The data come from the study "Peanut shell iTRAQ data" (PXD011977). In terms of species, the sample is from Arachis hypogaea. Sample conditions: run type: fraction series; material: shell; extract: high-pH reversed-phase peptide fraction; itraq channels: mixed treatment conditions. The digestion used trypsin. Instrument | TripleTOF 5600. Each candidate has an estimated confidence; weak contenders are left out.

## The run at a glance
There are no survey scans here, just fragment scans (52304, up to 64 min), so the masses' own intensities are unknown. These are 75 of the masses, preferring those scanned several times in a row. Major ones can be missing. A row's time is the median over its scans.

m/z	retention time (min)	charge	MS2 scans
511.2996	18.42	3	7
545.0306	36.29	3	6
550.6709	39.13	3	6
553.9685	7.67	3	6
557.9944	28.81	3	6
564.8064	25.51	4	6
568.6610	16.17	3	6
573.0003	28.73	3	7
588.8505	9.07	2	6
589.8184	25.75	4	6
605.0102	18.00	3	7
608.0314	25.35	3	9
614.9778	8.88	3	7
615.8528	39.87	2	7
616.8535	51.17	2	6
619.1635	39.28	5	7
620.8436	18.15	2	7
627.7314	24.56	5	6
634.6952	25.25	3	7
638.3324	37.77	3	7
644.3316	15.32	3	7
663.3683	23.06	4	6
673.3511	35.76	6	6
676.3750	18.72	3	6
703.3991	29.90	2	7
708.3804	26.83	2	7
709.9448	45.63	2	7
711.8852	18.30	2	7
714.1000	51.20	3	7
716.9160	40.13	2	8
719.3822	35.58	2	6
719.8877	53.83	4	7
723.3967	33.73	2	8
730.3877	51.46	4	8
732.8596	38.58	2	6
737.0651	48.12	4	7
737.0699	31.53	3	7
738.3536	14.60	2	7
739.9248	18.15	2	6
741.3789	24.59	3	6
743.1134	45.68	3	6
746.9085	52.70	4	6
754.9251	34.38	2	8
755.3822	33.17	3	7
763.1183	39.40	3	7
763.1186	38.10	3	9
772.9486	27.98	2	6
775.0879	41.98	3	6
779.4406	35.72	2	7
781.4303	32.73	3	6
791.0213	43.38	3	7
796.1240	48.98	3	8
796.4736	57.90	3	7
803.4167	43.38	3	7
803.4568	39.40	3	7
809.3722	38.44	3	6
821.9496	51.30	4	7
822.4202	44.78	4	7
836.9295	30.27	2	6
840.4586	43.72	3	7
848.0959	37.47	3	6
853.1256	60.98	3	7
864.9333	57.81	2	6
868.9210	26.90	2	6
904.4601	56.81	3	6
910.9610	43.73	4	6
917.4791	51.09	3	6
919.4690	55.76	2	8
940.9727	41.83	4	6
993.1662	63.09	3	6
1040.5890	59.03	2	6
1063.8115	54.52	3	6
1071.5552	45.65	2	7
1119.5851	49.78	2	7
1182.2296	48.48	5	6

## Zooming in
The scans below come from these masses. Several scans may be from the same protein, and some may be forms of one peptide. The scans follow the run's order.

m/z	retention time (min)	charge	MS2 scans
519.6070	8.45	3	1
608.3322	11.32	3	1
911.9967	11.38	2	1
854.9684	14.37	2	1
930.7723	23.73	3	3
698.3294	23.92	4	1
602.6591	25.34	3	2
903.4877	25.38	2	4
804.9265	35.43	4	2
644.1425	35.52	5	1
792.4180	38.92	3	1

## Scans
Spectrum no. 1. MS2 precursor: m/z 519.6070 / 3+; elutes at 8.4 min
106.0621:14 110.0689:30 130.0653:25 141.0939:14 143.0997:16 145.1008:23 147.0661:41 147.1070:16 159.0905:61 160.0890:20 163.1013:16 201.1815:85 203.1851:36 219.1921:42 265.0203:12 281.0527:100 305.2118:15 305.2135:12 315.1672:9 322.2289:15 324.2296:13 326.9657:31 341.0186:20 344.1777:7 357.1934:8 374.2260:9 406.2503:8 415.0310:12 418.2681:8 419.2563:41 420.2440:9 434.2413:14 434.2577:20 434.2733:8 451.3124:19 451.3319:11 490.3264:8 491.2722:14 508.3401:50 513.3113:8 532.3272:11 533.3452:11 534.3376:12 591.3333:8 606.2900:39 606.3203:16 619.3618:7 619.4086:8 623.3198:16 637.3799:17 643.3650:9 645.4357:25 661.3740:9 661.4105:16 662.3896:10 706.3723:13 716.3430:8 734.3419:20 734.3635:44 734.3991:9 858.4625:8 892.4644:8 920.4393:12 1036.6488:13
Ion assignments:
mz,ion
451.3124,y1
508.3401,y2
637.3799,y3
434.2577,b1
491.2722,b2
734.3635,b4
920.4393,b5
490.3264,y2-H2O
619.3618,y3-H2O
716.3430,b4-H2O
159.0905,W immonium
305.2118,whole tag
Candidate peptides:
1) [+304.2054]-EGDQWEGK[+304.2054] | firm

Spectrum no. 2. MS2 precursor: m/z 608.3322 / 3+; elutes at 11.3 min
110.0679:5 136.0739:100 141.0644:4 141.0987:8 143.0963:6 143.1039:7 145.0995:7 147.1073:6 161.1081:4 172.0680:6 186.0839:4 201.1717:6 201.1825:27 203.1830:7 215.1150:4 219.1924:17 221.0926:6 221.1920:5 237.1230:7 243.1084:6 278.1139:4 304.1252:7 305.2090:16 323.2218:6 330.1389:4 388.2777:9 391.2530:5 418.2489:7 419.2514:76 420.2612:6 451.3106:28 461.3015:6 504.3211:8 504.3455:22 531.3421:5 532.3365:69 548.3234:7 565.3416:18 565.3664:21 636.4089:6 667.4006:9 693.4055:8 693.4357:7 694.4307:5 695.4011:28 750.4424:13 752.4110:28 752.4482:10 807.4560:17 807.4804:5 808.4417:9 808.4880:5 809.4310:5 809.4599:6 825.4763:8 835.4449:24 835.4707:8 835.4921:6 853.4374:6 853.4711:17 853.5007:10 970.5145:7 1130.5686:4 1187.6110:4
Ion assignments:
mz,ion
451.3106,y1
565.3664,y2
636.4089,y3
693.4055,y4
750.4424,y5
807.4560,y6
970.5145,y7
419.2514,b1
532.3365,b2
695.4011,b3
752.4110,b4
853.4711,b5
1130.5686,b8
1187.6110,b9
548.3234,y2-NH3
835.4707,b5-H2O
391.2530,a1
504.3455,a2
667.4006,a3
825.4763,a5
221.0926,internal-YG
243.1084,internal-GAN
278.1139,internal-YGG
136.0739,Y immonium
305.2090,whole tag
Candidate peptides:
1) [+304.2054]-NLYGTYGGGANK[+304.2054] | firm

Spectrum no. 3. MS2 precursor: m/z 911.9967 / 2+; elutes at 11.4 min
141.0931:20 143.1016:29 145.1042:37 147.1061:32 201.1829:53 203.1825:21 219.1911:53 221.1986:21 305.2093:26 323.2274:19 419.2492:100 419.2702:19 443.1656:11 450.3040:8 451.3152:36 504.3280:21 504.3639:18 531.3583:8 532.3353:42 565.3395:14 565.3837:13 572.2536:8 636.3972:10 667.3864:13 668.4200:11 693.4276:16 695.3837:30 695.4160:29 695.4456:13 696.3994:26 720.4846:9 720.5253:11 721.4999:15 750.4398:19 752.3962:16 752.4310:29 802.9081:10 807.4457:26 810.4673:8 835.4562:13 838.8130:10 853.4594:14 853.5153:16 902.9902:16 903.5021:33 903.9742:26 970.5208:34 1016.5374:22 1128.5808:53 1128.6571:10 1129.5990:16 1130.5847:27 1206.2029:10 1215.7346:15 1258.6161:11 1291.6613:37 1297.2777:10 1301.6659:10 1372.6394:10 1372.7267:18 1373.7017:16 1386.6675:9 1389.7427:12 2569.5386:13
Same neutral mass as scan 2, at another charge and at about the same time. Shared peaks include that scan's b2, b3, b5, b8, y1, y3, y5 and y7.
Ion assignments:
mz,ion
451.3152,y1
636.3972,y3
693.4276,y4
750.4398,y5
970.5208,y7
1128.5808,y9
1291.6613,y10
419.2492,b1
532.3353,b2
695.4160,b3
752.4310,b4
853.4594,b5
1016.5374,b6
1130.5847,b8
1258.6161,b10
835.4562,b5-H2O
902.9902,p-H2O^2
903.5021,p-NH3^2
305.2093,whole tag
Candidate peptides:
1) [+304.2054]-NLYGTYGGGANK[+304.2054] | firm

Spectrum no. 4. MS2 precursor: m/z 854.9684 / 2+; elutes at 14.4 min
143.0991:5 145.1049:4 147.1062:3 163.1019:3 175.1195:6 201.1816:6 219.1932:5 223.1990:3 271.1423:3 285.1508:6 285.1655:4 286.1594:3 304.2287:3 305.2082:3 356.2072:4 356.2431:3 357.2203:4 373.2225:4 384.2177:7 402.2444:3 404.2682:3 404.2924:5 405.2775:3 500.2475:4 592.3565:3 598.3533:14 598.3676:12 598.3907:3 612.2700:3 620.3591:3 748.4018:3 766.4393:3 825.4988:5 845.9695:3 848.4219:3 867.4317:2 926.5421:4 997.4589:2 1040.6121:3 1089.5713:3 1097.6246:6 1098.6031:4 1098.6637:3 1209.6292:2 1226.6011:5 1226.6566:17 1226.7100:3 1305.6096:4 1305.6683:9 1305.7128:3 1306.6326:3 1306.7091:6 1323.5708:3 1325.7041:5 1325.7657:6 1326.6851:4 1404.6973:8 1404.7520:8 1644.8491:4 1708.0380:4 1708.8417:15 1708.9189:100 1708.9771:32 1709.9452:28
Ion assignments:
mz,ion
175.1195,y1
402.2444,y3
598.3676,y5
825.4988,y7
926.5421,y8
1097.6246,y10
1226.6566,y11
1325.7041,y12
285.1508,b3
384.2177,b4
285.1655,y2-H2O
1209.6292,y11-NH3
867.4317,b9-NH3
845.9695,p-H2O^2
Candidate peptides:
1) LGNVVEGNTQVPVVQR | firm

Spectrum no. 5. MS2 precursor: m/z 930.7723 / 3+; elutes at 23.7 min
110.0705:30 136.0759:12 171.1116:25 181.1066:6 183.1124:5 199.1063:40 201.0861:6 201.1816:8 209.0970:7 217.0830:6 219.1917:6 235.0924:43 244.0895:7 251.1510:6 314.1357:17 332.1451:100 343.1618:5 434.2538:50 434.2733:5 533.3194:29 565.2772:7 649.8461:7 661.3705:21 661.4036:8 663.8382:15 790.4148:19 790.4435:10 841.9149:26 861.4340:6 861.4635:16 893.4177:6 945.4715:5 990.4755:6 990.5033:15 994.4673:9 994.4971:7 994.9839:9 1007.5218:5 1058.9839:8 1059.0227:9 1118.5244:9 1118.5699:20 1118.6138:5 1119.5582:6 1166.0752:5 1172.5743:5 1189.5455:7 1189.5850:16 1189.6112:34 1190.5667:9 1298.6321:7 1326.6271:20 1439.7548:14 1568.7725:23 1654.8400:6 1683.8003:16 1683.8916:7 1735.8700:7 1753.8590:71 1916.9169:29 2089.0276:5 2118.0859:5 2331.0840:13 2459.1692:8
Ion assignments:
mz,ion
235.0924,y2
332.1451,y3
434.2538,b1
533.3194,b2
661.3705,b3
790.4148,b4
861.4635,b5
990.5033,b6
1118.5699,b7
1189.6112,b8
663.8382,b9^2
1439.7548,b10
1568.7725,b11
841.9149,b12^2
1753.8590,b13
1916.9169,b14
994.4971,b15^2
1059.0227,b16^2
2331.0840,b18
1166.0752,b18^2
2459.1692,b19
217.0830,y2-H2O
314.1357,y3-H2O
1172.5743,b8-NH3
1735.8700,b13-H2O
171.1116,internal-PT-CO
199.1063,internal-PT
201.0861,internal-EA
251.1510,internal-HL
343.1618,internal-VDQ
110.0705,H immonium
136.0759,Y immonium
Candidate peptides:
1) [+304.2054]-EVQEAEQAHLENAYAEVDQPTD | firm

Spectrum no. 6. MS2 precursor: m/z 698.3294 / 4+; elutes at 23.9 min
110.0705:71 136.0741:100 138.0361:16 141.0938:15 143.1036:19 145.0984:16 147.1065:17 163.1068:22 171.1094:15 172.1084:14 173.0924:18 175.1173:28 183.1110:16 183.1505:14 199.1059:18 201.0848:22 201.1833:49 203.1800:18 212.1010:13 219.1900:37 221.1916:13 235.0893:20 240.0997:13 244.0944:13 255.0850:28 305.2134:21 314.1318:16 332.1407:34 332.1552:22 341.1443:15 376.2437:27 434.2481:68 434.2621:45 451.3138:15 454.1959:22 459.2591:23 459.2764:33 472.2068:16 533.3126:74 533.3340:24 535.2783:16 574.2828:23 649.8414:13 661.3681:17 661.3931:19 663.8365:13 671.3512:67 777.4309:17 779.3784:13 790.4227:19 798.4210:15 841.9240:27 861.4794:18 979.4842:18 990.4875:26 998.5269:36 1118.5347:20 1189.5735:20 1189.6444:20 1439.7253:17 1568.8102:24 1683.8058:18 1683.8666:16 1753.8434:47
The same neutral mass as scan 5, in a different charge state and at about the same time. Recurring here: scan 5's b4, b6, b9^2, b10, b12^2, b13, y2 and y3.
Ion assignments:
mz,ion
235.0893,y2
332.1407,y3
434.2621,b1
533.3340,b2
661.3931,b3
790.4227,b4
990.4875,b6
663.8365,b9^2
1439.7253,b10
1568.8102,b11
841.9240,b12^2
1753.8434,b13
314.1318,y3-H2O
341.1443,internal-DQP
472.2068,internal-EVDQ
110.0705,H immonium
136.0741,Y immonium
305.2134,whole tag
Candidate peptides:
1) [+304.2054]-EVQEAEQAHLENAYAEVDQPTD | firm

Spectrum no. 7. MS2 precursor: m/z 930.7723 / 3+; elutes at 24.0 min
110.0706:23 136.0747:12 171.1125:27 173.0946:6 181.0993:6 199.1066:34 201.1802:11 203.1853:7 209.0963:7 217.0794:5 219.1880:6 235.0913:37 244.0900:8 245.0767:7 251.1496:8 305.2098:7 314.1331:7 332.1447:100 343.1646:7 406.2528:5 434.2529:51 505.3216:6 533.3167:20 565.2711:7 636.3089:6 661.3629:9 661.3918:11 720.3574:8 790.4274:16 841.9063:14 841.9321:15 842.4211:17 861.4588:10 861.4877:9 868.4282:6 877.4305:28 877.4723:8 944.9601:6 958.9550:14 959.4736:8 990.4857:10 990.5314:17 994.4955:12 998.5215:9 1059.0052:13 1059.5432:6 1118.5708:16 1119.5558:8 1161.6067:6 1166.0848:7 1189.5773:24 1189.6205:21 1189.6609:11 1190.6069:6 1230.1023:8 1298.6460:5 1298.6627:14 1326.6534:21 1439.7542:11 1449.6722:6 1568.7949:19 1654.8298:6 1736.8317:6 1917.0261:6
The same precursor as scan 5 and at about the same time. Shared peaks include that scan's b8, b10, b11, b12^2, b15^2, b16^2, y2 and y3.
Ion assignments:
mz,ion
235.0913,y2
332.1447,y3
434.2529,b1
533.3167,b2
661.3918,b3
790.4274,b4
861.4588,b5
990.4857,b6
1118.5708,b7
1189.6205,b8
1326.6534,b9
1439.7542,b10
1568.7949,b11
841.9063,b12^2
877.4305,b13^2
958.9550,b14^2
994.4955,b15^2
1059.0052,b16^2
1230.1023,b19^2
217.0794,y2-H2O
314.1331,y3-H2O
1736.8317,b13-NH3
868.4282,b13-H2O^2
406.2528,a1
505.3216,a2
1161.6067,a8
1298.6627,a9
171.1125,internal-PT-CO
199.1066,internal-PT
244.0900,internal-EN
251.1496,internal-HL
110.0706,H immonium
136.0747,Y immonium
305.2098,whole tag
Candidate peptides:
1) [+304.2054]-EVQEAEQAHLENAYAEVDQPTD | firm

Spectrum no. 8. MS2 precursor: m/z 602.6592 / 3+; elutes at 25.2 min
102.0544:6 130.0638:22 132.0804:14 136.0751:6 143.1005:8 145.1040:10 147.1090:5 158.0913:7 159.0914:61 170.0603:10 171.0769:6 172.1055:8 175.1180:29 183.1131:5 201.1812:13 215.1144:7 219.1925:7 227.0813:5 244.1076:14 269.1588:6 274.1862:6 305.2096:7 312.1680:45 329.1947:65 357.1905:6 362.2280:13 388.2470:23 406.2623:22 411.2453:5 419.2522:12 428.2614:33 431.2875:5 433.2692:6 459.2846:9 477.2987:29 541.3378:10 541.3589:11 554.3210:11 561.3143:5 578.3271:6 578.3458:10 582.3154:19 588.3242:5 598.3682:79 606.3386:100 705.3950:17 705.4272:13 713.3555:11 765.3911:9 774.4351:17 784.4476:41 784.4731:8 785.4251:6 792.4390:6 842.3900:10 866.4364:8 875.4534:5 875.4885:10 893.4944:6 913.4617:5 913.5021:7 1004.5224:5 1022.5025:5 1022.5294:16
Ion assignments:
mz,ion
175.1180,y1
329.1947,y3
428.2614,y4
541.3378,y5
598.3682,y6
784.4476,y7
913.5021,y8
406.2623,b1
477.2987,b2
606.3386,b3
705.3950,b4
792.4390,b5
893.4944,b6
1022.5294,b7
158.0913,y1-NH3
215.1144,y2-NH3
312.1680,y3-NH3
459.2846,b2-H2O
588.3242,b3-H2O
774.4351,b5-H2O
875.4885,b6-H2O
1004.5224,b7-H2O
578.3458,a3
244.1076,internal-WG
357.1905,internal-WGI
102.0544,E immonium
159.0914,W immonium
Candidate peptides:
1) [+304.2054]-TAEVSTEWGIVPGR | firm
Likely co-fragmented peptide: [+304.2054]-GGYMEVTGFSAEVR, 3+, precursor 602.97. Ions: y2 274.1862, b3 582.3154, b4 713.3555, y7 765.3911, y8 866.4364

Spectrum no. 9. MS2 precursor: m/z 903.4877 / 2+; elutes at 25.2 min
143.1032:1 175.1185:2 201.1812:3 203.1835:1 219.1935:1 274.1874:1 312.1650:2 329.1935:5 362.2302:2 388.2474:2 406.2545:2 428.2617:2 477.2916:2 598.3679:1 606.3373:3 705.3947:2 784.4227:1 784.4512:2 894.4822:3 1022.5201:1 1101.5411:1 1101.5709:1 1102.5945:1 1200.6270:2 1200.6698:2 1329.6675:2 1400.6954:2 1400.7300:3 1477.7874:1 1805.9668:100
The same neutral mass as scan 8, at another charge and at about the same time. Shared peaks include that scan's b3, b4, b7, y1, y3, y4, y6 and y7.
Ion assignments:
mz,ion
175.1185,y1
329.1935,y3
428.2617,y4
598.3679,y6
784.4512,y7
1101.5709,y10
1200.6270,y11
1329.6675,y12
1400.7300,y13
406.2545,b1
477.2916,b2
606.3373,b3
705.3947,b4
1022.5201,b7
1477.7874,b11
312.1650,y3-NH3
894.4822,p-H2O^2
1805.9668,p
Candidate peptides:
1) [+304.2054]-TAEVSTEWGIVPGR | firm

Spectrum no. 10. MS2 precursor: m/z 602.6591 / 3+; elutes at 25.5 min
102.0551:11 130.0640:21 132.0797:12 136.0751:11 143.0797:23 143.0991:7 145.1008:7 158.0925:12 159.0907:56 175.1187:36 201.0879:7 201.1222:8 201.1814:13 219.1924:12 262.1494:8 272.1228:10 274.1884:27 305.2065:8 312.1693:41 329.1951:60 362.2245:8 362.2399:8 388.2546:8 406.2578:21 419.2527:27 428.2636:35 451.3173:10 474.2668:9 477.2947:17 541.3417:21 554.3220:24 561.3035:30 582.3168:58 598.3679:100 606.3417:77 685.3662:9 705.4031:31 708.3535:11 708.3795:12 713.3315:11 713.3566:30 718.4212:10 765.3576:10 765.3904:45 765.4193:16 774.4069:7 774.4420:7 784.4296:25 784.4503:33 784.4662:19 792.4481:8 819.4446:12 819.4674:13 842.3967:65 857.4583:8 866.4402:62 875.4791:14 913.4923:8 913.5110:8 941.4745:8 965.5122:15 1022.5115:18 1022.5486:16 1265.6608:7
The same precursor as scan 8 and at about the same time. Recurring here: scan 8's b7, y1, y3, y4, y5, y6, y7 and y8.
Ion assignments:
mz,ion
175.1187,y1
329.1951,y3
428.2636,y4
541.3417,y5
598.3679,y6
784.4503,y7
913.4923,y8
406.2578,b1
477.2947,b2
606.3417,b3
705.4031,b4
792.4481,b5
1022.5486,b7
158.0925,y1-NH3
312.1693,y3-NH3
774.4420,b5-H2O
875.4791,b6-H2O
201.0879,internal-AE
102.0551,E immonium
159.0907,W immonium
Candidate peptides:
1) [+304.2054]-TAEVSTEWGIVPGR | firm
Likely co-fragmented peptide: [+304.2054]-GGYMEVTGFSAEVR, 3+, precursor 602.97. Ions: y2 274.1884, y4 474.2668, y5 561.3035, b3 582.3168, b4 713.3566, y7 765.3904, y8 866.4402, b6 941.4745, y9 965.5122

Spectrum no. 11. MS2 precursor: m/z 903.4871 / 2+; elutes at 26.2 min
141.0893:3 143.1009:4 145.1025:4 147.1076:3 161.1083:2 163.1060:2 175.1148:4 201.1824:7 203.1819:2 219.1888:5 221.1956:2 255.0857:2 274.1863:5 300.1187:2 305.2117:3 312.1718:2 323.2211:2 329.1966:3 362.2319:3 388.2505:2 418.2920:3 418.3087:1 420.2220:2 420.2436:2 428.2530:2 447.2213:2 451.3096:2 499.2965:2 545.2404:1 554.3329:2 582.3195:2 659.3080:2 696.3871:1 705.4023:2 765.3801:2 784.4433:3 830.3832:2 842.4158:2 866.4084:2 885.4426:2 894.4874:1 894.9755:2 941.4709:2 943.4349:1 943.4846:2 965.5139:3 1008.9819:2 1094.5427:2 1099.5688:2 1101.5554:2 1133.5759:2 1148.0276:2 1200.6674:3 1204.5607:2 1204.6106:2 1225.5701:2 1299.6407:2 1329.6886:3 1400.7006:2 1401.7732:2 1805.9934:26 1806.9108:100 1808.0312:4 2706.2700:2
The same precursor as scan 9. The peaks in common include scan 9's b4, y1, y3, y4, y7, y10, y12 and y13.
Ion assignments:
mz,ion
175.1148,y1
329.1966,y3
428.2530,y4
784.4433,y7
1101.5554,y10
1329.6886,y12
1400.7006,y13
705.4023,b4
312.1718,y3-NH3
894.4874,p-H2O^2
894.9755,p-NH3^2
305.2117,whole tag
Candidate peptides:
1) [+304.2054]-TAEVSTEWGIVPGR | good
Likely co-fragmented peptide: [+304.2054]-GGYMEVTGFSAEVR, 2+, precursor 903.95. Ions: y2 274.1863, b3 582.3195, y7 765.3801, b6 941.4709, y10 1094.5427

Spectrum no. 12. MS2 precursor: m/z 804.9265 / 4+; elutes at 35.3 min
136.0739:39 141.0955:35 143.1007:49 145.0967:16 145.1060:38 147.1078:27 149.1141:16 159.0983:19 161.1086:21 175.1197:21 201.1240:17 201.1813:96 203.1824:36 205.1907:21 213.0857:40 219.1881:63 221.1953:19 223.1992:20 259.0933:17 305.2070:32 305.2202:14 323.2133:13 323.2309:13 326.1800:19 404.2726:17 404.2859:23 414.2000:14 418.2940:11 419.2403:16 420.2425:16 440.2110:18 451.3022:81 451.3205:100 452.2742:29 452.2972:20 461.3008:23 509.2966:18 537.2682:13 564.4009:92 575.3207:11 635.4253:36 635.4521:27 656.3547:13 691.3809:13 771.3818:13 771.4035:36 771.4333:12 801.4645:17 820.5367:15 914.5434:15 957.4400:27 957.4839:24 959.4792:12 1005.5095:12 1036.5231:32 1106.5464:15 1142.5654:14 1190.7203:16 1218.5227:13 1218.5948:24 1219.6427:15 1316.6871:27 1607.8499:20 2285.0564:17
Ion assignments:
mz,ion
451.3205,y1
564.4009,y2
635.4521,y3
820.5367,y5
452.2742,b1
509.2966,b2
771.4035,b4
957.4839,b6
1218.5948,b8
1036.5231,b12^2
1142.5654,b14^2
414.2000,internal-DLNA
136.0739,Y immonium
Candidate peptides:
1) [+304.2054]-FGFDEGFNYK[+304.2054]EEPDLNAALK[+304.2054] | good

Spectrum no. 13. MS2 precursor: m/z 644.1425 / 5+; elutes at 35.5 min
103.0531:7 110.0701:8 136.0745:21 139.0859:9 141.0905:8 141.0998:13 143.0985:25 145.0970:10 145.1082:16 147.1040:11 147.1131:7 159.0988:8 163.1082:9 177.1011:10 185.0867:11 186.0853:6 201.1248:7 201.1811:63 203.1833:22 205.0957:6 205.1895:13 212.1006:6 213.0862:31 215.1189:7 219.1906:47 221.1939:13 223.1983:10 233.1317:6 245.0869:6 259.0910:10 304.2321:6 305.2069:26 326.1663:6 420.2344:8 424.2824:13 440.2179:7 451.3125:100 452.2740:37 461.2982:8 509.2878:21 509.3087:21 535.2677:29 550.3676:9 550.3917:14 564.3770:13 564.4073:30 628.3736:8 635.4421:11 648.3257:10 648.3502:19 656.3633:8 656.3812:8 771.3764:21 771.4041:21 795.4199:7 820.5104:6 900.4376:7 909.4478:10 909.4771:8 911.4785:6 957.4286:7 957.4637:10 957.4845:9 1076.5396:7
The same neutral mass as scan 12, in a different charge state and at about the same time. The peaks in common include that scan's b1, b2, b4, b6, y1, y2 and y3.
Ion assignments:
mz,ion
451.3125,y1
564.4073,y2
635.4421,y3
820.5104,y5
452.2740,b1
509.3087,b2
656.3633,b3
771.4041,b4
900.4376,b5
957.4637,b6
1076.5396,b13-NH3^2
424.2824,a1
628.3736,a3
136.0745,Y immonium
Candidate peptides:
1) [+304.2054]-FGFDEGFNYK[+304.2054]EEPDLNAALK[+304.2054] | firm

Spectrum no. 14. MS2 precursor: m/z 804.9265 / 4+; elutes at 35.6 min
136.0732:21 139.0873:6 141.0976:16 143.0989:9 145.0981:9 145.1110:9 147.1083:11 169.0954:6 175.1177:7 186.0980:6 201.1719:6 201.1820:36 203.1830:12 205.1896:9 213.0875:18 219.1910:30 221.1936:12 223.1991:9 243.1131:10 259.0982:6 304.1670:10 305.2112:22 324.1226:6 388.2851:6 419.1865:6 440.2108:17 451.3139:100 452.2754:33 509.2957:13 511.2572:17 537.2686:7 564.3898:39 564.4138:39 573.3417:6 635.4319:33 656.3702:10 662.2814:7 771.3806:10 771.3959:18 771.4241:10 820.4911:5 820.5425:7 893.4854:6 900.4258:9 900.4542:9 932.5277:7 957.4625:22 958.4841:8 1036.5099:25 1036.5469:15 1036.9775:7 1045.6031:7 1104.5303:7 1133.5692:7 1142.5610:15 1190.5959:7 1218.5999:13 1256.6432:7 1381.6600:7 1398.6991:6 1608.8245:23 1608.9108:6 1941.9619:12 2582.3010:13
Same precursor as scan 12 and at about the same time. Recurring here: that scan's b1, b2, b4, b6, b12^2, b14^2 and y1.
Ion assignments:
mz,ion
451.3139,y1
635.4319,y3
573.3417,y8^2
452.2754,b1
509.2957,b2
656.3702,b3
771.3959,b4
900.4542,b5
957.4625,b6
1104.5303,b7
1381.6600,b9
1036.5099,b12^2
1142.5610,b14^2
2582.3010,b17
1133.5692,b14-H2O^2
1190.5959,b15-NH3^2
440.2108,internal-PDLN
136.0732,Y immonium
305.2112,whole tag
Candidate peptides:
1) [+304.2054]-FGFDEGFNYK[+304.2054]EEPDLNAALK[+304.2054] | firm

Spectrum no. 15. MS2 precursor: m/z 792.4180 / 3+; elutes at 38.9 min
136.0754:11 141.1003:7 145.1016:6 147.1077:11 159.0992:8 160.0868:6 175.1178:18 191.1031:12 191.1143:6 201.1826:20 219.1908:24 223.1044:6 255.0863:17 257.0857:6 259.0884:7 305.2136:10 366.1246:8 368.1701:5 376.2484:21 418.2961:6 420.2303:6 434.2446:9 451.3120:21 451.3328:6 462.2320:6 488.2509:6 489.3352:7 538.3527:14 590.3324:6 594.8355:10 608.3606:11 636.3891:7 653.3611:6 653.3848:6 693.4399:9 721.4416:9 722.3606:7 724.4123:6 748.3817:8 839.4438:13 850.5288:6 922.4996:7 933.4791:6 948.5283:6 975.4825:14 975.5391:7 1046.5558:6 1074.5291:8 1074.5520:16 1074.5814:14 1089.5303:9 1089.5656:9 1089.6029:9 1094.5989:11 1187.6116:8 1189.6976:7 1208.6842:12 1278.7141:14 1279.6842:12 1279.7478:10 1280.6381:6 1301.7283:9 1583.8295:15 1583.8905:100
Ion assignments:
mz,ion
175.1178,y1
488.2509,y8^2
1089.5303,y9
975.4825,b6
1074.5520,b7
1046.5558,a7
Candidate peptides:
1) [+304.2054]-SEEVPEVLVNDPNFLVDR | tentative

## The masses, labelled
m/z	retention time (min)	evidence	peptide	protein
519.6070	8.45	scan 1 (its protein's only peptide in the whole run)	[+304.2054]-EGDQWEGK[+304.2054]	Phosphatidate cytidylyltransferase (A0A445C3C3) (rests on one peptide)
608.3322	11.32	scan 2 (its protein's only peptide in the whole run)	[+304.2054]-NLYGTYGGGANK[+304.2054]	Aquaporin (A0A444YD85) (rests on one peptide)
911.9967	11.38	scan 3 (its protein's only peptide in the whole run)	[+304.2054]-NLYGTYGGGANK[+304.2054]	Aquaporin (A0A444YD85) (rests on one peptide)
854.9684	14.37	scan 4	LGNVVEGNTQVPVVQR	Uncharacterized protein (A0A444Y8H9)
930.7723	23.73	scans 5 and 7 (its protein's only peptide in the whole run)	[+304.2054]-EVQEAEQAHLENAYAEVDQPTD	Delta(24)-sterol reductase (A0A445A7Z2) (rests on one peptide)
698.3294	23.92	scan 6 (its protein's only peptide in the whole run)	[+304.2054]-EVQEAEQAHLENAYAEVDQPTD	Delta(24)-sterol reductase (A0A445A7Z2) (rests on one peptide)
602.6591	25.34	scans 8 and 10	[+304.2054]-TAEVSTEWGIVPGR	Uncharacterized protein (A0A444Y8H9)
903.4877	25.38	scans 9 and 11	[+304.2054]-TAEVSTEWGIVPGR	Uncharacterized protein (A0A444Y8H9)
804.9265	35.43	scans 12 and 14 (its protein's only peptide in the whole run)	[+304.2054]-FGFDEGFNYK[+304.2054]EEPDLNAALK[+304.2054]	2-alkenal reductase (NADP(+)-dependent) (A0A444XES3) (rests on one peptide)
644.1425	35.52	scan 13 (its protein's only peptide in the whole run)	[+304.2054]-FGFDEGFNYK[+304.2054]EEPDLNAALK[+304.2054]	2-alkenal reductase (NADP(+)-dependent) (A0A444XES3) (rests on one peptide)
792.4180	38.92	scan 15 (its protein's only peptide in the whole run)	[+304.2054]-SEEVPEVLVNDPNFLVDR (uncertain)	Exocyst subunit Exo70 family protein (A0A444YBQ2), if the peptide is right (rests on one peptide)

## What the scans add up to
- Scans 4, 8, 9, 10 and 11: 2 peptides of Uncharacterized protein (Ahy_B08g094224, A0A444Y8H9). These scans cover residues 801-816 and 876-889 of its 1308 residues.